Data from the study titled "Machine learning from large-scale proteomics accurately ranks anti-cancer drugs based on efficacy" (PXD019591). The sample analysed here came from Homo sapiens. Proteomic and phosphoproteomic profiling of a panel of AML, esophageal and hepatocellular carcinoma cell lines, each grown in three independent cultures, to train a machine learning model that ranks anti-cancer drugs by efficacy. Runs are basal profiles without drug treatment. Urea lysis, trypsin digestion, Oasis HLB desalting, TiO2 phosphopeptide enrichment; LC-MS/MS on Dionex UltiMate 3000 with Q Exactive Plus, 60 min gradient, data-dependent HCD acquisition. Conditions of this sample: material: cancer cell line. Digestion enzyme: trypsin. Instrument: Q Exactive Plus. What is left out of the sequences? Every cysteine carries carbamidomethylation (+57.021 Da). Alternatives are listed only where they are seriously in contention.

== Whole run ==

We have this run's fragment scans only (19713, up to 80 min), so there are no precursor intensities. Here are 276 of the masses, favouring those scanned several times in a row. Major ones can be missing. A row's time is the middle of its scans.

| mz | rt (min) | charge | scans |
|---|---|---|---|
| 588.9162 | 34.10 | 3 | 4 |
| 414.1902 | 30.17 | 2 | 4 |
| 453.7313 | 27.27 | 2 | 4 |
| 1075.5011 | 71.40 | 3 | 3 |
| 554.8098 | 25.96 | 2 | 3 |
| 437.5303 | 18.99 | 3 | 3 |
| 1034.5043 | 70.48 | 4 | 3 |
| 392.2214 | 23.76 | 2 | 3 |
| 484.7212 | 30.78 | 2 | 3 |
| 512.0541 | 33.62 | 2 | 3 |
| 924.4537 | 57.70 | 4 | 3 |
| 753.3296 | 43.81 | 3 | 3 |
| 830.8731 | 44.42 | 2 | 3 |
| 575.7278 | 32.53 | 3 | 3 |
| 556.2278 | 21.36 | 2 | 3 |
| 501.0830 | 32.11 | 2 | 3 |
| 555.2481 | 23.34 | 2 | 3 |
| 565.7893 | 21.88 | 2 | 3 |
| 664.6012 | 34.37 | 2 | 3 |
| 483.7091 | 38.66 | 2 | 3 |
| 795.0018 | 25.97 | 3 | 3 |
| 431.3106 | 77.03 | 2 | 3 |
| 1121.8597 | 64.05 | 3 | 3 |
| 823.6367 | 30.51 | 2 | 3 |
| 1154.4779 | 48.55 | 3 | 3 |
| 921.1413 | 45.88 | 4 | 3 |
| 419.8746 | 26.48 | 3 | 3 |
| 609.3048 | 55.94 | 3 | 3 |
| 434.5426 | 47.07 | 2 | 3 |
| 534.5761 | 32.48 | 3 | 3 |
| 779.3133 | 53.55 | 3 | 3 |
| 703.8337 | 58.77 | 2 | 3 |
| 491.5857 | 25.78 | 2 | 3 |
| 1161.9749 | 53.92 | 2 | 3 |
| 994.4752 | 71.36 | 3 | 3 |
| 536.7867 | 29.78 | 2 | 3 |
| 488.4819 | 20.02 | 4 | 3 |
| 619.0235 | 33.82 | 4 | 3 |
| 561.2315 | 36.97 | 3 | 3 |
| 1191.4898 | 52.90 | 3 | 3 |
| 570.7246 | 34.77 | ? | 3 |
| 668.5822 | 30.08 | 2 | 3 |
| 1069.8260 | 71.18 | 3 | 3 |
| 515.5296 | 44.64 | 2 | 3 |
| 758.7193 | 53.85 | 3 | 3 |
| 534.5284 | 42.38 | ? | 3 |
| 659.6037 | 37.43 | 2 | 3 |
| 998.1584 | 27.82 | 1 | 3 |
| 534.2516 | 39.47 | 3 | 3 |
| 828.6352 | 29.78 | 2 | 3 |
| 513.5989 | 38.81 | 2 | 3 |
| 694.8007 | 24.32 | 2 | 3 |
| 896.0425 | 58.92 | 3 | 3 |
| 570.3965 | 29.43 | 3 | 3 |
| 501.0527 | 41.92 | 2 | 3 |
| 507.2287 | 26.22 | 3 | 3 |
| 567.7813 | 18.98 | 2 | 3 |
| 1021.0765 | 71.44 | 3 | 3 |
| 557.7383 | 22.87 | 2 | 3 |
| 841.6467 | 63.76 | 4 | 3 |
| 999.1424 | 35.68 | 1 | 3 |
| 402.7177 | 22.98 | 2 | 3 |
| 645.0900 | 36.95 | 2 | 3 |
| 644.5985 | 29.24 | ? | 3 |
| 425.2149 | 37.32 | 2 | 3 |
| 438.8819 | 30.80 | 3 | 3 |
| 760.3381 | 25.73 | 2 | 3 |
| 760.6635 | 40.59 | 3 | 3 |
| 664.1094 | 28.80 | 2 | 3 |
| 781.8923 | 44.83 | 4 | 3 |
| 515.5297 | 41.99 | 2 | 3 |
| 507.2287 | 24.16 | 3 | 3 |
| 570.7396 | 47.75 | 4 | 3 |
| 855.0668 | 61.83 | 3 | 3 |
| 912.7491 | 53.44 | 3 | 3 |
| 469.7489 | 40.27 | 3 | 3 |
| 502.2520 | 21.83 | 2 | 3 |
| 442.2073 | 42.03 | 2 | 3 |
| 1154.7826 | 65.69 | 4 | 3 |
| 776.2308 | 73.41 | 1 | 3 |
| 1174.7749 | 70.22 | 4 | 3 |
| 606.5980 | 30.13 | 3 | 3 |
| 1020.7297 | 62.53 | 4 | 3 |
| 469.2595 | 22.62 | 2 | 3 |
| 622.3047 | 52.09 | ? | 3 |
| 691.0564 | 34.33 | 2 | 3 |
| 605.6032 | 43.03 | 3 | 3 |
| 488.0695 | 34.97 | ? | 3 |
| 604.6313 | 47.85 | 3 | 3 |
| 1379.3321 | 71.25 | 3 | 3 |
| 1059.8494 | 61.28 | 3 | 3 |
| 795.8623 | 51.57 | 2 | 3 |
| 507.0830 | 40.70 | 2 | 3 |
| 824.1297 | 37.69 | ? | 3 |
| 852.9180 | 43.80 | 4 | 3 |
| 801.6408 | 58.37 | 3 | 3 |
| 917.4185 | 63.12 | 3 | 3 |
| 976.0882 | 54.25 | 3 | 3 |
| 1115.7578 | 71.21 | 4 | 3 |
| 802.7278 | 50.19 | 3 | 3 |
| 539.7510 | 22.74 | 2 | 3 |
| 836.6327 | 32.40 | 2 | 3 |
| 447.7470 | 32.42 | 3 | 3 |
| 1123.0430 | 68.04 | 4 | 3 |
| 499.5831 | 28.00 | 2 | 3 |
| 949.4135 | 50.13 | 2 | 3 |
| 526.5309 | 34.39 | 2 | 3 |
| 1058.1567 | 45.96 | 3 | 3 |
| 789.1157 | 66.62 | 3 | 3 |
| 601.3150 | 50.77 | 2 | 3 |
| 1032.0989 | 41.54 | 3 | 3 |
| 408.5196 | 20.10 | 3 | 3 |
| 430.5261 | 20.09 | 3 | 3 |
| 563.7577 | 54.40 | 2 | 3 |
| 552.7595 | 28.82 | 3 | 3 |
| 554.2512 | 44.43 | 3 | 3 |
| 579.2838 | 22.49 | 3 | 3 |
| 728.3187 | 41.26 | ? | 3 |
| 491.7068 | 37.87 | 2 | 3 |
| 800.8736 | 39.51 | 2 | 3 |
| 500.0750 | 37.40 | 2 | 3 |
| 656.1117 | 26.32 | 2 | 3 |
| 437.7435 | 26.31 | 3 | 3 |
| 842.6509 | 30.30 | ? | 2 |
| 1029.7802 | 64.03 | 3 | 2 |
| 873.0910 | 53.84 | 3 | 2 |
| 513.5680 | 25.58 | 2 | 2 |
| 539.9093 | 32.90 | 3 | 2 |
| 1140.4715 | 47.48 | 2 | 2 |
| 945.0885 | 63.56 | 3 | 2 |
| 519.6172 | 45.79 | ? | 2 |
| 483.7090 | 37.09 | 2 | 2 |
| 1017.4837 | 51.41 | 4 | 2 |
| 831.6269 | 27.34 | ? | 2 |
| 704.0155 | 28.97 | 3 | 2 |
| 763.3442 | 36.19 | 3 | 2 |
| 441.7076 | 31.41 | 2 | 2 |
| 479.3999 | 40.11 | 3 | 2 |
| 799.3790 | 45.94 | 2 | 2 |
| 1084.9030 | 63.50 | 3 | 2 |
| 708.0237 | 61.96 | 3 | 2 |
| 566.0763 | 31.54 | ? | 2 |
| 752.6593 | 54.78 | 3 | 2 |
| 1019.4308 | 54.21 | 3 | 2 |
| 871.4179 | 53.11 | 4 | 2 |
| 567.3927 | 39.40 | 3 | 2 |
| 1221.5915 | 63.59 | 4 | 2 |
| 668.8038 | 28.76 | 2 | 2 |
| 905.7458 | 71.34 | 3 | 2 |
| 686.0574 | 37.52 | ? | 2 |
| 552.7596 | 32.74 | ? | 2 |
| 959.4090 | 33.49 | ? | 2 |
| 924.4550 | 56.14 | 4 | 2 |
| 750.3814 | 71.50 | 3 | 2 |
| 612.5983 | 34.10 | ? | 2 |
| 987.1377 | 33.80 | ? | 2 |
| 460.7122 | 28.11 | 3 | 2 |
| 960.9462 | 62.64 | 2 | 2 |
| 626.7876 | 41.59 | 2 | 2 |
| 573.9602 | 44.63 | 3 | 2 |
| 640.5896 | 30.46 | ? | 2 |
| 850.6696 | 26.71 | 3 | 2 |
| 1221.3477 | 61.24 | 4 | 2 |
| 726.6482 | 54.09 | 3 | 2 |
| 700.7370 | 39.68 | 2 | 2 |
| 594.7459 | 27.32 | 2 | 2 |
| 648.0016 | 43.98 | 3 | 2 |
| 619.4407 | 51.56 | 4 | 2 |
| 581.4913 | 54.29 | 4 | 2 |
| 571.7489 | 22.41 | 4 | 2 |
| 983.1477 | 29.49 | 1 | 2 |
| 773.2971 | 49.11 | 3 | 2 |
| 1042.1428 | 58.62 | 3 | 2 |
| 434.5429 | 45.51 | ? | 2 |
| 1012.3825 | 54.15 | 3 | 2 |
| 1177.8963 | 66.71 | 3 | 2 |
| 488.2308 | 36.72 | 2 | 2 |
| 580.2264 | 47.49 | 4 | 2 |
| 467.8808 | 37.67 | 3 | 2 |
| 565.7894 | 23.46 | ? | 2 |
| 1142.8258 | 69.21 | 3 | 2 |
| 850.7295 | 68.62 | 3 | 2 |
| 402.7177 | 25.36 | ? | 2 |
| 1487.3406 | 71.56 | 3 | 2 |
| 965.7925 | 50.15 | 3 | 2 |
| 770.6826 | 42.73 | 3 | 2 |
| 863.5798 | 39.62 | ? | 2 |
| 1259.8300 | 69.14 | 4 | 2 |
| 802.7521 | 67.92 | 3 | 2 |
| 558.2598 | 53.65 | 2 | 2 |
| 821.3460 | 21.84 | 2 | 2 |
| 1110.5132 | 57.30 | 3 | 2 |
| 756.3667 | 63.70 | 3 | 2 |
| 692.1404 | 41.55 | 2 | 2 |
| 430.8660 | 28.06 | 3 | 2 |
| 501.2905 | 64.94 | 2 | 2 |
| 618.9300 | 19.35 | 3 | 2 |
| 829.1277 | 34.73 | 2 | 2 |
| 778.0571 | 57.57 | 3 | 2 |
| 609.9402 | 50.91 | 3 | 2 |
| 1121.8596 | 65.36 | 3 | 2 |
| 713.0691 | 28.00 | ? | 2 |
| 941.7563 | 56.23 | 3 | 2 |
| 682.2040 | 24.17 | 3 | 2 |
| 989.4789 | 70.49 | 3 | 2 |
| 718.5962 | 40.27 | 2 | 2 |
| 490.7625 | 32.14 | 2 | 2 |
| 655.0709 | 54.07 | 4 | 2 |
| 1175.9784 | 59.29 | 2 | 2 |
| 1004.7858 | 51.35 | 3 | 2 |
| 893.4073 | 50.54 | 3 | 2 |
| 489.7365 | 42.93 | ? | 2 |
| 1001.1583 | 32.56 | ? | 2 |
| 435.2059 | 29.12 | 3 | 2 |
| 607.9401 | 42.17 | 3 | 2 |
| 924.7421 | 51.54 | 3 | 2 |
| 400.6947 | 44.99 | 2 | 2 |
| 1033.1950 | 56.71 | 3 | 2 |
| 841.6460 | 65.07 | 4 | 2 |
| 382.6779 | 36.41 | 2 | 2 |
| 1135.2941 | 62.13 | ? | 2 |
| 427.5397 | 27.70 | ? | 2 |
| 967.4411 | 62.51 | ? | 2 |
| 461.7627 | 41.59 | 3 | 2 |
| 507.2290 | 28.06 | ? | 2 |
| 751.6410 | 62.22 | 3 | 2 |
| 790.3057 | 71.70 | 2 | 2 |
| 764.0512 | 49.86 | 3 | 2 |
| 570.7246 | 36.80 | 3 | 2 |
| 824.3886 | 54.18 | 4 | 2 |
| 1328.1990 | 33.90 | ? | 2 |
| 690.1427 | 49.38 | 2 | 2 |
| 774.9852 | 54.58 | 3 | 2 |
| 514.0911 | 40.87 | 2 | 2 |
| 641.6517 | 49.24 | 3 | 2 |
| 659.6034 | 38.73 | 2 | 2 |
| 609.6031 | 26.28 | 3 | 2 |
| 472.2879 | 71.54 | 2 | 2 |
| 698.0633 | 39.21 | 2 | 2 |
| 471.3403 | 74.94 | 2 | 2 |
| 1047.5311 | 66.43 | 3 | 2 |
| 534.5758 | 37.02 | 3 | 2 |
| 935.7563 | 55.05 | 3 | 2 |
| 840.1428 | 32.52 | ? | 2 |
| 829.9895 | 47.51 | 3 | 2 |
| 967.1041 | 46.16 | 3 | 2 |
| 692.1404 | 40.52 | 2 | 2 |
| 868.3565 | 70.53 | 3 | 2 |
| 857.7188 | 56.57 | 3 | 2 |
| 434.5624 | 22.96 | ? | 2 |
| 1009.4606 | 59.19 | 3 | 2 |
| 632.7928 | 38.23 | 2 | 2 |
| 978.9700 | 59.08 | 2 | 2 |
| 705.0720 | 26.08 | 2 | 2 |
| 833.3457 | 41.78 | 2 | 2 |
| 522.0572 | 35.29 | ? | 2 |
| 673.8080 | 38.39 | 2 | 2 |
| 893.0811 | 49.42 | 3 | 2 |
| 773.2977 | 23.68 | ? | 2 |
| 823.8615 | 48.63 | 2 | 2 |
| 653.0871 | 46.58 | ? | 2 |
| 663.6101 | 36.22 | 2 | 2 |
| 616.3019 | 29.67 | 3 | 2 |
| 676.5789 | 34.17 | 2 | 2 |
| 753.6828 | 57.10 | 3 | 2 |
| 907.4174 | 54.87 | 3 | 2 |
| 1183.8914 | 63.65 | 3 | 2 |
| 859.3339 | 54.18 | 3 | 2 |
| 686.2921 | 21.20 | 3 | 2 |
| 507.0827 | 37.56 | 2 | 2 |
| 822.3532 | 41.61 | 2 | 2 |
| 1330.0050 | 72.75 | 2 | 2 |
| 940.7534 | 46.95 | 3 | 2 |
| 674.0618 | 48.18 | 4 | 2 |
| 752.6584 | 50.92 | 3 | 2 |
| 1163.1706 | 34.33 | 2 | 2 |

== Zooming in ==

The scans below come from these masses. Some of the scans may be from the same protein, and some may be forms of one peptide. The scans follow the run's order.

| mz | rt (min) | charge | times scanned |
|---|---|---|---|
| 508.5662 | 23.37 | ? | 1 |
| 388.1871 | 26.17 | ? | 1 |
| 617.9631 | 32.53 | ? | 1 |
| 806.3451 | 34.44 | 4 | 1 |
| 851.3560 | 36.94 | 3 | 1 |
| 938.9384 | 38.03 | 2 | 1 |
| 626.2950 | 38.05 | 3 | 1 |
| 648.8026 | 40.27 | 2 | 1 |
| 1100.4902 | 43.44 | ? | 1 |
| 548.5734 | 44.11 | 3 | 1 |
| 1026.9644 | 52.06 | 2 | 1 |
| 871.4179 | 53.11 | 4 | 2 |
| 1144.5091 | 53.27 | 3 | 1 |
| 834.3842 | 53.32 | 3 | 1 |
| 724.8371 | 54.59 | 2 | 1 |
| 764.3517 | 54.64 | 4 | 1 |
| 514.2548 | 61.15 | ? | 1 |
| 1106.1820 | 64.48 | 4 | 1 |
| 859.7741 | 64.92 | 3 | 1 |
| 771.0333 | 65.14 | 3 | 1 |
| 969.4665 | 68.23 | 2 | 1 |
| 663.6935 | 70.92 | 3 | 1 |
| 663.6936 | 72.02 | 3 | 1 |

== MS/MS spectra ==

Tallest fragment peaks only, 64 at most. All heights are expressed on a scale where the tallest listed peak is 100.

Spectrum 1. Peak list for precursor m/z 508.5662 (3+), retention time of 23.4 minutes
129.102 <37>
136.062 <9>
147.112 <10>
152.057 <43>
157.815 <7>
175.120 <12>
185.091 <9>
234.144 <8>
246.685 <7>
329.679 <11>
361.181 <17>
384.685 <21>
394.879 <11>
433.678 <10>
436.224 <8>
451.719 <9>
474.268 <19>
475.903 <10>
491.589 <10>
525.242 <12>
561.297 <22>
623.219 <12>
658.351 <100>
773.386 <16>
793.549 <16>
Assignments:
| m/z | ion |
|---|---|
| 175.120 | y1 |
| 185.091 | internal PS |
| 329.679 | y6^2+ |
| 361.181 | y3 |
| 384.685 | b7-H3PO4^2+ |
| 433.678 | b7^2+ |
| 474.268 | y4 |
| 475.903 | prec-H3PO4^3+ |
| 525.242 | b5-H3PO4 |
| 561.297 | y5 |
| 623.219 | b5 |
| 658.351 | y6 |
| 773.386 | y7 |
Rank 1: RS[Phospho]PSDKDPSLGER
Confidence: 80%
Next best: RSPS[Phospho]DKDPSLGER (20%)
The site of the modification is ambiguous.
From: Exophilin-5 (EXPH5, Q8NEV8)

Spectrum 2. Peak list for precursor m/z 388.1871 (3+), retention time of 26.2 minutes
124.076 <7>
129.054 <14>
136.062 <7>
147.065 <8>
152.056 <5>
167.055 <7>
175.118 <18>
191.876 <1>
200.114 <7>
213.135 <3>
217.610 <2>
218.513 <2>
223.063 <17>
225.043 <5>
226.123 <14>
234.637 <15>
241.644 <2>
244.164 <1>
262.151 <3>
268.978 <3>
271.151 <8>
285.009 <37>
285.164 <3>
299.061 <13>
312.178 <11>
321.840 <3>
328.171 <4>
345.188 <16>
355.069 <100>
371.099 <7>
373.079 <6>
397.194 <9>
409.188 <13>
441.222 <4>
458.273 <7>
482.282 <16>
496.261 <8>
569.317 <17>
Assignments:
| m/z | ion |
|---|---|
| 175.118 | y1 |
| 285.164 | y4^2+ |
| 312.178 | y2 |
| 496.261 | b6-H3PO4 |
| 569.317 | y4 |
Rank 1: SGKS[Phospho]GPTRHR
Confidence: 50%
Next best: S[Phospho]GKSGPTRHR (30%)
The site of the modification is ambiguous.
From: Ankyrin repeat domain-containing protein 6 (ANKRD6, Q9Y2G4)

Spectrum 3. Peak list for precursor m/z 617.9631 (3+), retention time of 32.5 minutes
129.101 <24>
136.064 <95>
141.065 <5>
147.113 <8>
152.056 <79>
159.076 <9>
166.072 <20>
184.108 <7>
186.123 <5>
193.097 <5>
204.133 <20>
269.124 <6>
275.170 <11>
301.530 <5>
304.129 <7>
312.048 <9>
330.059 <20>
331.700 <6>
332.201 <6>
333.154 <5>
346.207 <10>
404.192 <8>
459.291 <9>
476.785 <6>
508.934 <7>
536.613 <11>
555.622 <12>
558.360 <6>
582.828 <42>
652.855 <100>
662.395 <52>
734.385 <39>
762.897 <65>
Assignments:
| m/z | ion |
|---|---|
| 129.101 | y1-H2O |
| 141.065 | internal GT-H2O |
| 147.113 | y1 |
| 159.076 | internal GT |
| 186.123 | y2-H2O |
| 204.133 | y2 |
| 269.124 | b4-H2O |
| 275.170 | y3 |
| 346.207 | y4 |
| 459.291 | y5 |
| 476.785 | y9^2+ |
| 558.360 | y6 |
| 582.828 | y11^2+ |
| 652.855 | y13-H3PO4^2+ |
| 734.385 | y14-H3PO4^2+ |
| 762.897 | y15-H3PO4^2+ |
Rank 1: AGTGYAS[Phospho]PDRTHVLAAGK
Confidence: 99%
From: WD repeat-containing protein 62 (WDR62, O43379)

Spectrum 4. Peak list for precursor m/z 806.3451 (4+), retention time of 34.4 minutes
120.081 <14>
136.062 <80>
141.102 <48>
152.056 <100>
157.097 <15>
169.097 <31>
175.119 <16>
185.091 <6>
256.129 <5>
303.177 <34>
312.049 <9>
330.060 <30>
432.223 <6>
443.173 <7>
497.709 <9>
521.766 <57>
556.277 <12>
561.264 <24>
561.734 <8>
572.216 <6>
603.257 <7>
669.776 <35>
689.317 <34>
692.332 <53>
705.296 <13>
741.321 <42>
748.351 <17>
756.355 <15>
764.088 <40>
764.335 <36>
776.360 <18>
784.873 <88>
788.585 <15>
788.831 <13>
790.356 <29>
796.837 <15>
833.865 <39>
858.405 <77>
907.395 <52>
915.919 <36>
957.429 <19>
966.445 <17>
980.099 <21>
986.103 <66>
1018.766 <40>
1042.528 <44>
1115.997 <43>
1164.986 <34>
Assignments:
| m/z | ion |
|---|---|
| 120.081 | immonium F |
| 141.102 | a2 |
| 157.097 | internal PS-CO |
| 169.097 | b2 |
| 175.119 | y1 |
| 185.091 | internal PS |
| 256.129 | b3 |
| 303.177 | y2 |
| 432.223 | y3 |
| 521.766 | y8^2+ |
| 556.277 | y9-H3PO4^2+ |
| 561.264 | y4 |
| 572.216 | internal PSEEE |
| 689.317 | y5 |
| 692.332 | y12-H3PO4^2+ |
| 705.296 | b13^2+ |
| 741.321 | y12^2+ |
| 784.873 | y14-H3PO4^2+ |
| 788.585 | y27^4+ |
| 788.831 | y27^4+ M+1 |
| 796.837 | y13-NH3^2+ |
| 833.865 | y14^2+ |
| 858.405 | y15-H3PO4^2+ |
| 907.395 | y15^2+ |
| 915.919 | y16-H3PO4^2+ |
| 966.445 | y17-H3PO4^2+ |
| 1018.766 | y26^3+ |
| 1042.528 | y8 |
Rank 1: APSEEELHGDQTDFGQGSQS[Phospho]PQKQEEQR
Confidence: 95%
From: Protein phosphatase Slingshot homolog 3 (SSH3, Q8TE77)

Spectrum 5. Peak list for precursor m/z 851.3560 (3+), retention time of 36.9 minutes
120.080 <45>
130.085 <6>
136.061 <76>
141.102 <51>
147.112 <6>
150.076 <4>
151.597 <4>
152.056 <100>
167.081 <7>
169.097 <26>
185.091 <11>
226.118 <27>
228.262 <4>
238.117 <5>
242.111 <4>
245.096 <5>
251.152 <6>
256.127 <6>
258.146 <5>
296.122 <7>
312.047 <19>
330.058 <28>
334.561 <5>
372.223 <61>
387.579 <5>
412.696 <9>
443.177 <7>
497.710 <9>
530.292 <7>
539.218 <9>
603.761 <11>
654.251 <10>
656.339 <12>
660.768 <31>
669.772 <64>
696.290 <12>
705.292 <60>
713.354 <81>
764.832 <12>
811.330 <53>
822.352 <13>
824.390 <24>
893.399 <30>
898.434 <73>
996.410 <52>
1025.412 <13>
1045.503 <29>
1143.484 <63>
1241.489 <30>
Against scan 4, this peptide measures about 670.31 Da lighter. Recurring here: scan 4's b2, b3 and b13^2+. Shifted by that mass: scan 4's y8 to 372.223 (y3 here).
Assignments:
| m/z | ion |
|---|---|
| 120.080 | immonium F |
| 130.085 | y1-NH3 |
| 141.102 | a2 |
| 147.112 | y1 |
| 167.081 | internal PS-H2O |
| 169.097 | b2 |
| 185.091 | internal PS |
| 226.118 | internal PQ |
| 238.117 | b3-H2O |
| 251.152 | internal LH |
| 256.127 | b3 |
| 258.146 | y2-NH3 |
| 372.223 | y3 |
| 443.177 | internal PSEE |
| 539.218 | y4 |
| 656.339 | y6-H3PO4 |
| 696.290 | b13-H2O^2+ |
| 705.292 | b13^2+ |
| 713.354 | y7-H3PO4 |
| 811.330 | y7 |
| 893.399 | b8 |
| 898.434 | y9-H3PO4 |
| 996.410 | y9 |
| 1045.503 | y10-H3PO4 |
| 1143.484 | y10 |
| 1241.489 | y11-NH3 |
Rank 1: APSEEELHGDQTDFGQGSQS[Phospho]PQK
Confidence: 90%
From: Protein phosphatase Slingshot homolog 3 (SSH3, Q8TE77)

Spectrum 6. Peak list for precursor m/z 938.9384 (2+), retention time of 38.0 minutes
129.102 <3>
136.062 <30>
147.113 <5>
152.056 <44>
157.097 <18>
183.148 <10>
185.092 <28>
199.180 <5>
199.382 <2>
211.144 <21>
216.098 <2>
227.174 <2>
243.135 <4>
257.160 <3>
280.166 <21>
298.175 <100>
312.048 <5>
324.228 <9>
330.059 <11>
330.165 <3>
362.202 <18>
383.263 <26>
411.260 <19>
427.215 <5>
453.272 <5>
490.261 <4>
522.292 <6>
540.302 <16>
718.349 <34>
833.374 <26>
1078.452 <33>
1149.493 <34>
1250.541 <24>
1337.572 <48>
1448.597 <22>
Assignments:
| m/z | ion |
|---|---|
| 129.102 | y1-H2O |
| 147.113 | y1 |
| 157.097 | a2 |
| 183.148 | internal PL-CO |
| 185.092 | b2 |
| 199.180 | internal LI-CO |
| 211.144 | internal PL |
| 216.098 | internal QS |
| 227.174 | internal LI |
| 243.135 | internal IE |
| 257.160 | y2-H2O |
| 280.166 | b3-H2O |
| 298.175 | b3 |
| 324.228 | internal PLI |
| 330.165 | internal IES |
| 362.202 | y3 |
| 383.263 | a4 |
| 411.260 | b4 |
| 453.272 | internal PLIE |
| 490.261 | y4 |
| 522.292 | b5-H2O |
| 540.302 | b5 |
| 718.349 | y6 |
| 833.374 | y7 |
| 1078.452 | y9 |
| 1149.493 | y10 |
| 1250.541 | y11 |
| 1337.572 | y12 |
| 1448.597 | y13-H2O |
Rank 1: SPLIESTANMDNNQSQK
Confidence: 99%
From: Protein phosphatase 1 regulatory subunit 12A (PPP1R12A, O14974)

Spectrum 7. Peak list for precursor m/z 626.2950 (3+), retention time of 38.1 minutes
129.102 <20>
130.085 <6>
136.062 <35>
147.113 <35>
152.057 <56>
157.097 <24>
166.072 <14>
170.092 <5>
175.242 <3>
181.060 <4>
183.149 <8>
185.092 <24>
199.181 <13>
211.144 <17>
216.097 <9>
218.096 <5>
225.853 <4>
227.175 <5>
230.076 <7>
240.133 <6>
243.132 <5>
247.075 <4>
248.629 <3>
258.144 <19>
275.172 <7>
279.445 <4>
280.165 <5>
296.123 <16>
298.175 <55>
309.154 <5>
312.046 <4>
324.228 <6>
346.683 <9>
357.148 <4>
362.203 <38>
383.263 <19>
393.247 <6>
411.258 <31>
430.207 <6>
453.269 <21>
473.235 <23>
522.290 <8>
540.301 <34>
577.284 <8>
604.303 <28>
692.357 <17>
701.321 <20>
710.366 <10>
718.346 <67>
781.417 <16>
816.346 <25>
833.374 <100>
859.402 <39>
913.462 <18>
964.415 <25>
The same neutral mass as scan 6, in a different charge state and at about the same time. The peaks in common include that scan's b2, b3, b4, b5, y1, y3, y6 and y7.
Assignments:
| m/z | ion |
|---|---|
| 129.102 | y1-H2O |
| 130.085 | y1-NH3 |
| 147.113 | y1 |
| 157.097 | a2 |
| 183.149 | internal PL-CO |
| 185.092 | b2 |
| 199.181 | internal LI-CO |
| 211.144 | internal PL |
| 216.097 | internal QS |
| 227.175 | internal LI |
| 230.076 | internal DN |
| 243.132 | internal IE |
| 247.075 | internal MD |
| 258.144 | y2-NH3 |
| 275.172 | y2 |
| 280.165 | b3-H2O |
| 298.175 | b3 |
| 324.228 | internal PLI |
| 357.148 | internal NNQ |
| 362.203 | y3 |
| 383.263 | a4 |
| 393.247 | b4-H2O |
| 411.258 | b4 |
| 453.269 | internal PLIE |
| 473.235 | y4-NH3 |
| 522.290 | b5-H2O |
| 540.301 | b5 |
| 604.303 | y5 |
| 701.321 | y6-NH3 |
| 710.366 | b7-H2O |
| 718.346 | y6 |
| 816.346 | y7-NH3 |
| 833.374 | y7 |
| 913.462 | b9 |
| 964.415 | y8 |
Rank 1: SPLIESTANMDNNQSQK
Confidence: 99%
From: Protein phosphatase 1 regulatory subunit 12A (PPP1R12A, O14974)

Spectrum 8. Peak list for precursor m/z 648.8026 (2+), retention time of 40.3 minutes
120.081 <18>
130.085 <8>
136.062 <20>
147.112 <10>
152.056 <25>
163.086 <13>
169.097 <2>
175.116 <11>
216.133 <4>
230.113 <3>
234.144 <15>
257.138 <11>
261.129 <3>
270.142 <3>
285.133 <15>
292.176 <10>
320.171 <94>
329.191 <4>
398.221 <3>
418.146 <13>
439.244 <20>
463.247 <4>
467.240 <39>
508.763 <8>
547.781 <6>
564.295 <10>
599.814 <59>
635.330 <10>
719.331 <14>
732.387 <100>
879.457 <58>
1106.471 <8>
Assignments:
| m/z | ion |
|---|---|
| 120.081 | immonium F |
| 130.085 | y1-NH3 |
| 147.112 | y1 |
| 169.097 | internal PA |
| 216.133 | y2-H2O |
| 230.113 | internal TQ |
| 234.144 | y2 |
| 257.138 | internal HF-CO |
| 270.142 | internal PAT |
| 285.133 | internal HF |
| 320.171 | b3-H3PO4 |
| 418.146 | b3 |
| 463.247 | y4 |
| 467.240 | b4-H3PO4 |
| 508.763 | y9^2+ |
| 564.295 | y5 |
| 599.814 | prec-H3PO4^2+ |
| 635.330 | y6 |
| 732.387 | y7 |
| 879.457 | y8 |
Rank 1: S[Phospho]LHFPATTQSK
Confidence: 99%
From: Exophilin-5 (EXPH5, Q8NEV8)

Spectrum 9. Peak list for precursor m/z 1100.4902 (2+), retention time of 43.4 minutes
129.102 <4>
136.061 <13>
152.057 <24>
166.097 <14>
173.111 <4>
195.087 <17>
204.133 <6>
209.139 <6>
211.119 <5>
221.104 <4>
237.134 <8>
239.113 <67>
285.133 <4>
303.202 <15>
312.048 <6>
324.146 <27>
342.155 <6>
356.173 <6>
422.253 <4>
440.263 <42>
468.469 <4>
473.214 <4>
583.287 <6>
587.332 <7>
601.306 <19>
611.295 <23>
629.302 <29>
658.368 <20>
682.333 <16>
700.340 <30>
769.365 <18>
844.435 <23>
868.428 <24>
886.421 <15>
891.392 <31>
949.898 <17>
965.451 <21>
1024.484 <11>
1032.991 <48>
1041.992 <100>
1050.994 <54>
Assignments:
| m/z | ion |
|---|---|
| 129.102 | y1-H2O |
| 204.133 | y2 |
| 209.139 | internal HV-CO |
| 211.119 | a2 |
| 221.104 | b2-H2O |
| 237.134 | internal HV |
| 239.113 | b2 |
| 285.133 | internal FH |
| 303.202 | y3 |
| 356.173 | internal AFH |
| 422.253 | y4-H2O |
| 440.263 | y4 |
| 473.214 | b4 |
| 587.332 | y5 |
| 601.306 | a6 |
| 611.295 | b6-H2O |
| 629.302 | b6 |
| 658.368 | y6 |
| 682.333 | b7-H2O |
| 700.340 | b7 |
| 769.365 | b8-H3PO4 |
| 844.435 | y8 |
| 868.428 | b9-H3PO4 |
Rank 1: HTFSGVAS[Phospho]VESSSGEAFHVGK
Confidence: 40%
Next best: HTFSGVASVES[Phospho]SSGEAFHVGK (25%); HTFSGVASVESSS[Phospho]GEAFHVGK (20%); HTFSGVASVESS[Phospho]SGEAFHVGK (10%)
The site of the modification is ambiguous.
From: Alpha-2-HS-glycoprotein (AHSG, P12763, Bos taurus), a common contaminant

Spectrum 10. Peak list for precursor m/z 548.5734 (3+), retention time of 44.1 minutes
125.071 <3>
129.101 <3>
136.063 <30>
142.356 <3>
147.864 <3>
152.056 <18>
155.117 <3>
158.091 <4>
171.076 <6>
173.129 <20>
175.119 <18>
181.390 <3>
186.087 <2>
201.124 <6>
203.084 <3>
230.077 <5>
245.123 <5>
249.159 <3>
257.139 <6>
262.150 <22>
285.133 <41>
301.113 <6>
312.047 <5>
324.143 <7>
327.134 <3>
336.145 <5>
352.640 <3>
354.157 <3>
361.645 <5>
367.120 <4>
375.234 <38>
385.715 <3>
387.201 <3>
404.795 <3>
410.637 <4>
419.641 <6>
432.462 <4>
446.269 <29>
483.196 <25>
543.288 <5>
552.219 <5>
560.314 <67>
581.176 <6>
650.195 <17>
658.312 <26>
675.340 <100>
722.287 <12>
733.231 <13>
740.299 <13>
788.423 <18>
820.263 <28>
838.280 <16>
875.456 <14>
Assignments:
| m/z | ion |
|---|---|
| 158.091 | y1-NH3 |
| 173.129 | internal SI-CO |
| 175.119 | y1 |
| 186.087 | internal NA |
| 201.124 | internal SI |
| 230.077 | internal DN |
| 245.123 | y2-NH3 |
| 257.139 | a2 |
| 262.150 | y2 |
| 285.133 | b2 |
| 301.113 | internal DNA |
| 336.145 | b6-H3PO4^2+ |
| 354.157 | b3-H3PO4 |
| 375.234 | y3 |
| 419.641 | b7-H2O^2+ |
| 446.269 | y4 |
| 483.196 | b4-H3PO4 |
| 543.288 | y5-NH3 |
| 560.314 | y5 |
| 581.176 | b4 |
| 650.195 | b5-H2O |
| 658.312 | y6-NH3 |
| 675.340 | y6 |
| 788.423 | y7 |
| 838.280 | b7-H2O |
| 875.456 | y8 |
Rank 1: HFS[Phospho]ESTSIDNALSR
Confidence: 95%
Next best: HFSES[Phospho]TSIDNALSR (5%)
The site of the modification is ambiguous.
From: Exophilin-5 (EXPH5, Q8NEV8)

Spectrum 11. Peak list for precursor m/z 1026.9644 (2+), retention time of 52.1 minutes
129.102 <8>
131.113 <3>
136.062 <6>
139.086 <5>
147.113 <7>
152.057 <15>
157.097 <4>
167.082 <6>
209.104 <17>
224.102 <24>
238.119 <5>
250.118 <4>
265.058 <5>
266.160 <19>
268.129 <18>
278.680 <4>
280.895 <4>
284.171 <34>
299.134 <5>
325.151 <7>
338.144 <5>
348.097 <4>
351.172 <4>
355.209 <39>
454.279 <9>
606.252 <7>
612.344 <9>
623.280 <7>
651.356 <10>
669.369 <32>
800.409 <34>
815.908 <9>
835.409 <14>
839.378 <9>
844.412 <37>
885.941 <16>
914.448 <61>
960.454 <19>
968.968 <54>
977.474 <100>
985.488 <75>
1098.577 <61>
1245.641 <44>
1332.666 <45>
Assignments:
| m/z | ion |
|---|---|
| 129.102 | y1-H2O |
| 147.113 | y1 |
| 167.082 | b2-H3PO4 |
| 209.104 | internal AH |
| 265.058 | b2 |
| 266.160 | y2-H2O |
| 268.129 | b3-H3PO4 |
| 284.171 | y2 |
| 299.134 | internal PSN |
| 325.151 | b4-H3PO4 |
| 348.097 | b3-H2O |
| 355.209 | y3 |
| 454.279 | y4 |
| 612.344 | y6 |
| 623.280 | b7-H3PO4 |
| 651.356 | y7-H2O |
| 669.369 | y7 |
| 800.409 | y8 |
| 815.908 | y16^2+ |
| 835.409 | y17-H2O^2+ |
| 844.412 | y17^2+ |
| 885.941 | y18-H2O^2+ |
| 914.448 | y9 |
| 985.488 | y10 |
| 1098.577 | y11 |
| 1245.641 | y12 |
| 1332.666 | y13 |
Rank 1: S[Phospho]PTGPSNSFLANMGGTVAHK
Confidence: 50%
Next best: SPT[Phospho]GPSNSFLANMGGTVAHK (40%); SPTGPS[Phospho]NSFLANMGGTVAHK (5%)
The site of the modification is ambiguous.
From: Splicing factor 45 (RBM17, Q96I25)

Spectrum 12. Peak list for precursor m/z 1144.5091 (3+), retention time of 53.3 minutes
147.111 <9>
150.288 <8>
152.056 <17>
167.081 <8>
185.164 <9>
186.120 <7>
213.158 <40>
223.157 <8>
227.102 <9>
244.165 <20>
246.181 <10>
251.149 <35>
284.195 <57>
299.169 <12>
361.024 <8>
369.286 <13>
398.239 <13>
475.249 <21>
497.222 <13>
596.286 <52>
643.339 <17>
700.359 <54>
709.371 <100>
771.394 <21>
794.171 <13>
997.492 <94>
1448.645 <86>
Assignments:
| m/z | ion |
|---|---|
| 147.111 | y1 |
| 185.164 | internal VL-CO |
| 213.158 | internal VL |
| 223.157 | a2 |
| 227.102 | internal PE |
| 244.165 | y2 |
| 251.149 | b2 |
| 497.222 | b4 |
| 596.286 | b5 |
| 643.339 | y6 |
| 700.359 | y7 |
| 709.371 | b6 |
| 771.394 | y8 |
| 997.492 | y10 |
Rank 1: HLDMVLPEVASSCGPSTSPSNTS[Phospho]PEAGPSSQPK
Confidence: 45%
Next best: HLDMVLPEVASSCGPSTS[Phospho]PSNTSPEAGPSSQPK (15%); HLDMVLPEVAS[Phospho]SCGPSTSPSNTSPEAGPSSQPK (5%); HLDMVLPEVASSCGPSTSPSNT[Phospho]SPEAGPSSQPK (5%)
The site of the modification is ambiguous.
From: Inositol hexakisphosphate kinase 1 (IP6K1, Q92551), if the peptide is right

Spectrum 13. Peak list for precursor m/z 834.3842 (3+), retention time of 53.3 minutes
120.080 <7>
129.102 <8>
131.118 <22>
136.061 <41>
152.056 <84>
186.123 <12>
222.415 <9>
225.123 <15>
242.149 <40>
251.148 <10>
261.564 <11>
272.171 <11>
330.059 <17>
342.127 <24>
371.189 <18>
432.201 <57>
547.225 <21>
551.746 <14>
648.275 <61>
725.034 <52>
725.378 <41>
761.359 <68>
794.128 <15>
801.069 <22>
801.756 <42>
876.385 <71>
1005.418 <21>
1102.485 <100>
Assignments:
| m/z | ion |
|---|---|
| 225.123 | b2-NH3 |
| 242.149 | b2 |
| 251.148 | internal HI |
| 272.171 | y2 |
| 342.127 | internal DPE |
| 371.189 | b3 |
| 432.201 | y3 |
| 547.225 | y4 |
| 551.746 | y9^2+ |
| 648.275 | y5 |
| 761.359 | y6 |
| 876.385 | y7 |
| 1005.418 | y8 |
| 1102.485 | y9 |
Rank 1: LQELNAHIVVS[Phospho]DPEDITDCPR
Confidence: 99%
From: Serine/threonine-protein kinase N2 (PKN2, Q16513)

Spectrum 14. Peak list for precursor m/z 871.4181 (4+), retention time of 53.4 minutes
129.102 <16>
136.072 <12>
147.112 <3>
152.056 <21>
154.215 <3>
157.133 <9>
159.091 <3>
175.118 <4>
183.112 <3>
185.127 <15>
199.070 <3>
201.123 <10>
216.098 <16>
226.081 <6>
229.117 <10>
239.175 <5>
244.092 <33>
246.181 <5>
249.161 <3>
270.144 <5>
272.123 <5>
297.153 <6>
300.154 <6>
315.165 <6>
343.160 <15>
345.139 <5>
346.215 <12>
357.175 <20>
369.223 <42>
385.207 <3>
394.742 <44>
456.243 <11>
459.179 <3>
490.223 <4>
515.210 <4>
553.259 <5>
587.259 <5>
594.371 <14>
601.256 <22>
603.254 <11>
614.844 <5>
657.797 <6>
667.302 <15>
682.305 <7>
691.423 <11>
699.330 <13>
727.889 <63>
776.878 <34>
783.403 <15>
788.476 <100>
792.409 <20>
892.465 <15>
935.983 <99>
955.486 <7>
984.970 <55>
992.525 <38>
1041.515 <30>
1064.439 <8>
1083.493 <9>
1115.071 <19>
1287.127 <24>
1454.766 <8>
Assignments: none made
Rank 1: unassigned

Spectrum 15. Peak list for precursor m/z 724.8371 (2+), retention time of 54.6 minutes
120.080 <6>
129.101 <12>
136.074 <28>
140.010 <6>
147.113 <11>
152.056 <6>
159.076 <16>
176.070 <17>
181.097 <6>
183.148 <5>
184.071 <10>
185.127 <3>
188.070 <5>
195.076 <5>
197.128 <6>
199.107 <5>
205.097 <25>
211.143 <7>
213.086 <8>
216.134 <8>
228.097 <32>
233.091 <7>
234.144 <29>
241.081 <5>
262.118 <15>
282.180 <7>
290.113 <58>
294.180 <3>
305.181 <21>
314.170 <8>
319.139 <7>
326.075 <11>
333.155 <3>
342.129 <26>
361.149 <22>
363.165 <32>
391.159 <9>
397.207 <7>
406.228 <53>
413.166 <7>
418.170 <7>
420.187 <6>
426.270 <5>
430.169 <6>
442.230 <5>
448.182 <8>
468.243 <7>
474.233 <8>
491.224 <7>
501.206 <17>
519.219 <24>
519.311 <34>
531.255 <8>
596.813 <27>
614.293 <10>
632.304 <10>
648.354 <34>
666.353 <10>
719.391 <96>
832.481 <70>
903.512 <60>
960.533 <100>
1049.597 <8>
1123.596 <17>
Assignments:
| m/z | ion |
|---|---|
| 129.101 | y1-H2O |
| 136.074 | immonium Y |
| 147.113 | y1 |
| 159.076 | b2 |
| 185.127 | internal AL |
| 216.134 | y2-H2O |
| 228.097 | b3-H3PO4 |
| 234.144 | y2 |
| 305.181 | y3 |
| 314.170 | internal LAE |
| 326.075 | b3 |
| 391.159 | b4-H3PO4 |
| 406.228 | y4 |
| 448.182 | b5-H3PO4 |
| 519.219 | b6-H3PO4 |
| 519.311 | y5 |
| 596.813 | y12-H3PO4^2+ |
| 632.304 | b7-H3PO4 |
| 648.354 | y6 |
| 719.391 | y7 |
| 832.481 | y8 |
| 903.512 | y9 |
| 960.533 | y10 |
| 1123.596 | y11 |
Rank 1: TGS[Phospho]YGALAEITASK
Confidence: 98%
From: Protein phosphatase 1 regulatory subunit 12A (PPP1R12A, O14974)

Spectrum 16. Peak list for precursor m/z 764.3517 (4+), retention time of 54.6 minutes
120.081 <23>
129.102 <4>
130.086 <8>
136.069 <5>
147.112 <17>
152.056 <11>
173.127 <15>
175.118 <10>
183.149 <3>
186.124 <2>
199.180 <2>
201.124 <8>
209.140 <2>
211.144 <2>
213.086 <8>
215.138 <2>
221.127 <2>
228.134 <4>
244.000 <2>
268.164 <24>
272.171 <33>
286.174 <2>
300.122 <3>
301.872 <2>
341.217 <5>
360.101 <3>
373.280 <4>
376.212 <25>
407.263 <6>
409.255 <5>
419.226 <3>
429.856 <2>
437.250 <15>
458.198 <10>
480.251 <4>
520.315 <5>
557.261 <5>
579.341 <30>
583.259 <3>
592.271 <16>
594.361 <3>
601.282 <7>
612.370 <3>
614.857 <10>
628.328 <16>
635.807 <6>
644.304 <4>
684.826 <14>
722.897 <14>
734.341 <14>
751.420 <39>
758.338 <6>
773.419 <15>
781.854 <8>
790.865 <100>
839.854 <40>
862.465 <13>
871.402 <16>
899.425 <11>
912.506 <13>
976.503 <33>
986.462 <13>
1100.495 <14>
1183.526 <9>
Assignments:
| m/z | ion |
|---|---|
| 120.081 | immonium F |
| 175.118 | y1 |
| 272.171 | y2 |
| 360.101 | internal DDE |
| 376.212 | y6^2+ |
| 419.226 | y10^3+ |
| 458.198 | b4 |
| 480.251 | internal PPRE |
| 557.261 | b5 |
| 579.341 | y10-H3PO4^2+ |
| 614.857 | y11-H3PO4^2+ |
| 628.328 | y10^2+ |
| 644.304 | b6 |
| 722.897 | y13-H3PO4^2+ |
| 751.420 | y6 |
| 758.338 | b7 |
| 773.419 | y14-H3PO4^2+ |
Rank 1: GREDVSNFDDEFTSEAPILT[Phospho]PPREPR
Confidence: 90%
From: Serine/threonine-protein kinase N2 (PKN2, Q16513)

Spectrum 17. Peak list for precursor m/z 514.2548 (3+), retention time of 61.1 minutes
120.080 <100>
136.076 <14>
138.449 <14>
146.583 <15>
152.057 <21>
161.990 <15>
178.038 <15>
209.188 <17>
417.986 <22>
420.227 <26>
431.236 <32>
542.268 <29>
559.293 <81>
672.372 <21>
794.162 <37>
Assignments:
| m/z | ion |
|---|---|
| 120.080 | immonium F |
| 431.236 | y3 |
| 542.268 | y4-NH3 |
| 559.293 | y4 |
| 672.372 | y5 |
Rank 1: VSS[Phospho]PLASFLQQQR
Confidence: 60%
Next best: VS[Phospho]SPLASFLQQQR (15%); VSSPLAS[Phospho]FLQQQR (15%)
The site of the modification is ambiguous.
From: Exophilin-5 (EXPH5, Q8NEV8)

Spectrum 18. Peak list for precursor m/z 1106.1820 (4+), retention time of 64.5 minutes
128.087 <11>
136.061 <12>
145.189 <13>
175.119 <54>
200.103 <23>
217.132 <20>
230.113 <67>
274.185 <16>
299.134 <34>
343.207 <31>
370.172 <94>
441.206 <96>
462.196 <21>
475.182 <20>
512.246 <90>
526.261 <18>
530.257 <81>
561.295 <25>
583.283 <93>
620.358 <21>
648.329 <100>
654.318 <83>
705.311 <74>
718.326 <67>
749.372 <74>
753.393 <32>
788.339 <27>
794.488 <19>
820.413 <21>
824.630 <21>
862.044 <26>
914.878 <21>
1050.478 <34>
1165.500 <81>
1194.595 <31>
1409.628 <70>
Assignments:
| m/z | ion |
|---|---|
| 175.119 | y1 |
| 230.113 | b2 |
| 274.185 | y2 |
| 299.134 | b3-H3PO4 |
| 462.196 | b4-H3PO4 |
| 475.182 | internal PFDD |
| 561.295 | y5 |
| 648.329 | y6 |
| 705.311 | y13^2+ |
| 749.372 | y7 |
| 820.413 | y8 |
| 1050.478 | y10 |
| 1165.500 | y11 |
| 1409.628 | y13 |
Rank 1: TQS[Phospho]YPTDWSDDESNNPFSSTDANGDSNPFDDDATSGTEVR
Confidence: 40%
Next best: TQSYPTDWS[Phospho]DDESNNPFSSTDANGDSNPFDDDATSGTEVR (10%); TQSYPTDWSDDES[Phospho]NNPFSSTDANGDSNPFDDDATSGTEVR (10%); TQSYPTDWSDDESNNPFS[Phospho]STDANGDSNPFDDDATSGTEVR (5%)
The site of the modification is ambiguous.
From: Protein kinase C and casein kinase substrate in neurons protein 2 (PACSIN2, Q9UNF0), if the peptide is right

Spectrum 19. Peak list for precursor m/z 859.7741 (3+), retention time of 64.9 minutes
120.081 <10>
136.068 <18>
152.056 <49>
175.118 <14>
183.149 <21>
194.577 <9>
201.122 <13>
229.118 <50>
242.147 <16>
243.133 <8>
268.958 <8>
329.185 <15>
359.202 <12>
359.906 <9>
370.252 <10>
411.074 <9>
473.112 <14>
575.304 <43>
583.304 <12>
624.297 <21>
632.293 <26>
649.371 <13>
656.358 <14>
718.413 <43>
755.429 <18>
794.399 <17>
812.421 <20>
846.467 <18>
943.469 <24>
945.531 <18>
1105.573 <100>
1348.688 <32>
Assignments: none made
Rank 1: unidentified

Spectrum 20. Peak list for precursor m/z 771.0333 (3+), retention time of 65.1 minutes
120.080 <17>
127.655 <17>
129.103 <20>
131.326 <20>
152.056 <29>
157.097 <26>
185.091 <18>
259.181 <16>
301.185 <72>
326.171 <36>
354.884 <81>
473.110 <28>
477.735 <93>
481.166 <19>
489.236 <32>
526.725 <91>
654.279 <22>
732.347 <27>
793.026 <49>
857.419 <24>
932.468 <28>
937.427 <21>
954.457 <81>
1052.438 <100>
Assignments:
| m/z | ion |
|---|---|
| 129.103 | a2 |
| 157.097 | b2 |
| 185.091 | internal SP |
| 301.185 | y3 |
| 326.171 | internal PLD |
| 477.735 | y10-H3PO4^2+ |
| 489.236 | internal PLDY |
| 526.725 | y10^2+ |
| 732.347 | b7 |
| 932.468 | b9 |
| 954.457 | y10-H3PO4 |
| 1052.438 | y10 |
Rank 1: VGSPLDYSLVDLPSTNGQS[Phospho]PGK
Confidence: 80%
From: Remodeling and spacing factor 1 (RSF1, Q96T23), if the peptide is right

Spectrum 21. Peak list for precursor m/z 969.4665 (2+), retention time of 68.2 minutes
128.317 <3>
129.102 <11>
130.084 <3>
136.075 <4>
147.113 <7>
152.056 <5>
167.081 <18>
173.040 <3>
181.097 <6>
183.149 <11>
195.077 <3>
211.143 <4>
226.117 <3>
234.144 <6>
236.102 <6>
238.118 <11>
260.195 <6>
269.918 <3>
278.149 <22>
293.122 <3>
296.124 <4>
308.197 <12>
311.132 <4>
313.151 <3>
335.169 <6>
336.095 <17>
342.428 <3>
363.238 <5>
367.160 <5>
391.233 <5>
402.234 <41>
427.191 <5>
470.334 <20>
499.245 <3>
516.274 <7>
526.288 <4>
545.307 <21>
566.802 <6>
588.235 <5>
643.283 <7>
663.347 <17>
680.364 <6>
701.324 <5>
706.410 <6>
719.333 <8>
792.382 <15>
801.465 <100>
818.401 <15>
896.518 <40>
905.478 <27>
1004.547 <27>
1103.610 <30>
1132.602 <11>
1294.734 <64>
Assignments:
| m/z | ion |
|---|---|
| 129.102 | y1-H2O |
| 130.084 | y1-NH3 |
| 147.113 | y1 |
| 234.144 | y2 |
| 311.132 | b4-H3PO4 |
| 367.160 | internal PGPD |
| 402.234 | y4 |
| 499.245 | y5-NH3 |
| 516.274 | y5 |
| 526.288 | internal PDTLV |
| 663.347 | y6 |
| 792.382 | y7 |
| 905.478 | y8 |
| 1004.547 | y9 |
| 1103.610 | y10 |
Rank 1: SS[Phospho]PGPDTLVVLEFNPASK
Confidence: 55%
Next best: S[Phospho]SPGPDTLVVLEFNPASK (25%); SSPGPDT[Phospho]LVVLEFNPASK (20%)
The site of the modification is ambiguous.
From: Katanin-interacting protein (KATNIP, O60303)

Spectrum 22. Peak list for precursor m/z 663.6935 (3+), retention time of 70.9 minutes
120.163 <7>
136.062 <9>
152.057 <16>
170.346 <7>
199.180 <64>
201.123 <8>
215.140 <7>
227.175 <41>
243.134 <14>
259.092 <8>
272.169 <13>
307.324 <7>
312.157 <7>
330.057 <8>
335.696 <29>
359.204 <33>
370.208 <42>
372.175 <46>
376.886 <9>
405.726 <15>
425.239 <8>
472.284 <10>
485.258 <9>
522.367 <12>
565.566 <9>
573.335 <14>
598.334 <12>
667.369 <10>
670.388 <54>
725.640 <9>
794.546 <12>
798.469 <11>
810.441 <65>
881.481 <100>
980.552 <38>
Assignments:
| m/z | ion |
|---|---|
| 199.180 | a2 |
| 201.123 | internal LS |
| 215.140 | internal TL |
| 227.175 | b2 |
| 243.134 | internal IE |
| 259.092 | internal EE |
| 272.169 | y2 |
| 335.696 | y6^2+ |
| 359.204 | y3 |
| 370.208 | y7-H3PO4^2+ |
| 372.175 | internal IEE |
| 405.726 | y8-H3PO4^2+ |
| 472.284 | y4 |
| 485.258 | internal IIEE |
| 573.335 | y5 |
| 598.334 | b5 |
| 670.388 | y6 |
| 798.469 | b7 |
| 810.441 | y8-H3PO4 |
| 881.481 | y9-H3PO4 |
| 980.552 | y10-H3PO4 |
Rank 1: IIIEELSLVAAS[Phospho]PTLSPR
Confidence: 99%
From: Serine/threonine-protein kinase N2 (PKN2, Q16513)

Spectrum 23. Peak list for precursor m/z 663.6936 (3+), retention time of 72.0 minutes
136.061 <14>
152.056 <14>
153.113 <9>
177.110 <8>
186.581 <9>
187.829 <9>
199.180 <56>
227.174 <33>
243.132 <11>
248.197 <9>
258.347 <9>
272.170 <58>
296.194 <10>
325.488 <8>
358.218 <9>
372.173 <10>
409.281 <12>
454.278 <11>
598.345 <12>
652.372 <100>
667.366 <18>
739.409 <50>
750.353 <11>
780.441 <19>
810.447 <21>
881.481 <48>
Same precursor as scan 22. A modification may sit on another residue here, which would move the fragments between the two sites. The peaks in common include that scan's b2, b5 and y2.
Assignments:
| m/z | ion |
|---|---|
| 199.180 | a2 |
| 227.174 | b2 |
| 243.132 | internal IE |
| 272.170 | y2 |
| 454.278 | y4-H3PO4 |
| 598.345 | b5 |
| 652.372 | y6-H3PO4 |
| 739.409 | y7-H3PO4 |
| 750.353 | y6 |
| 780.441 | b7-H2O |
| 810.447 | y8-H3PO4 |
| 881.481 | y9-H3PO4 |
Rank 1: IIIEELSLVAASPTLS[Phospho]PR
Confidence: 90%
From: Serine/threonine-protein kinase N2 (PKN2, Q16513)

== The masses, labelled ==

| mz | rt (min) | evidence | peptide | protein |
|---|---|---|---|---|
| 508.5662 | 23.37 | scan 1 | RS[Phospho]PSDKDPSLGER (site uncertain) | EXPH5 |
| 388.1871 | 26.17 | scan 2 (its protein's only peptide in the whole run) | SGKS[Phospho]GPTRHR (site uncertain) | ANKRD6 (rests on one peptide) |
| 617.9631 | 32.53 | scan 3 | AGTGYAS[Phospho]PDRTHVLAAGK | WDR62 |
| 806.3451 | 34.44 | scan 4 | APSEEELHGDQTDFGQGSQS[Phospho]PQKQEEQR | SSH3 |
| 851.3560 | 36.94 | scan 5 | APSEEELHGDQTDFGQGSQS[Phospho]PQK | SSH3 |
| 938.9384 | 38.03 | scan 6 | SPLIESTANMDNNQSQK | PPP1R12A |
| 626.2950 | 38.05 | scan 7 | SPLIESTANMDNNQSQK | PPP1R12A |
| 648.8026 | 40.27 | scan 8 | S[Phospho]LHFPATTQSK | EXPH5 |
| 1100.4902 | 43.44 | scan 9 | HTFSGVAS[Phospho]VESSSGEAFHVGK (site uncertain) | AHSG of Bos taurus, a contaminant |
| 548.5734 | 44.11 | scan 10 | HFS[Phospho]ESTSIDNALSR (site uncertain) | EXPH5 |
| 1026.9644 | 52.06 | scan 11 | S[Phospho]PTGPSNSFLANMGGTVAHK (site uncertain) | RBM17 |
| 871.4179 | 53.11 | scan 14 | unknown | - |
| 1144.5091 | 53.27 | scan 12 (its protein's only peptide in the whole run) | HLDMVLPEVASSCGPSTSPSNTS[Phospho]PEAGPSSQPK (only a guess) | IP6K1, if the peptide is right (rests on one peptide) |
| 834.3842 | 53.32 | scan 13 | LQELNAHIVVS[Phospho]DPEDITDCPR | PKN2 |
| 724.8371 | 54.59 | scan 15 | TGS[Phospho]YGALAEITASK | PPP1R12A |
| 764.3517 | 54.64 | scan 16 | GREDVSNFDDEFTSEAPILT[Phospho]PPREPR | PKN2 |
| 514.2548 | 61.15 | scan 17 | VSS[Phospho]PLASFLQQQR (site uncertain) | EXPH5 |
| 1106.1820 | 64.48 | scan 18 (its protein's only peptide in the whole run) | TQS[Phospho]YPTDWSDDESNNPFSSTDANGDSNPFDDDATSGTEVR (only a guess) | PACSIN2, if the peptide is right (rests on one peptide) |
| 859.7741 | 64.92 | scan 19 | unknown | - |
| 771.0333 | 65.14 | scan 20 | VGSPLDYSLVDLPSTNGQS[Phospho]PGK (uncertain) | RSF1, if the peptide is right |
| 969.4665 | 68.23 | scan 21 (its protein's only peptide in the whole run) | SS[Phospho]PGPDTLVVLEFNPASK (site uncertain) | KATNIP (rests on one peptide) |
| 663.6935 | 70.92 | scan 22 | IIIEELSLVAAS[Phospho]PTLSPR | PKN2 |
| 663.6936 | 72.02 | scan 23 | IIIEELSLVAASPTLS[Phospho]PR | PKN2 |

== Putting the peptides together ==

- Scans 1, 8, 10 and 17: 4 peptides of Exophilin-5 (EXPH5, Q8NEV8). These scans cover residues 341-351, 909-921, 1766-1778 and 1819-1832 of its 1989 residues.
- Scans 4 and 5: 2 peptides of Protein phosphatase Slingshot homolog 3 (SSH3, Q8TE77). These scans cover residues 68-95 of its 659 residues.
- Scans 6, 7 and 15: 2 peptides of Protein phosphatase 1 regulatory subunit 12A (PPP1R12A, O14974). These scans cover residues 299-315 and 443-456 of its 1030 residues.
- Scans 13, 16, 22 and 23: 3 peptides of Serine/threonine-protein kinase N2 (PKN2, Q16513). These scans cover residues 100-120, 291-308 and 939-964 of its 984 residues.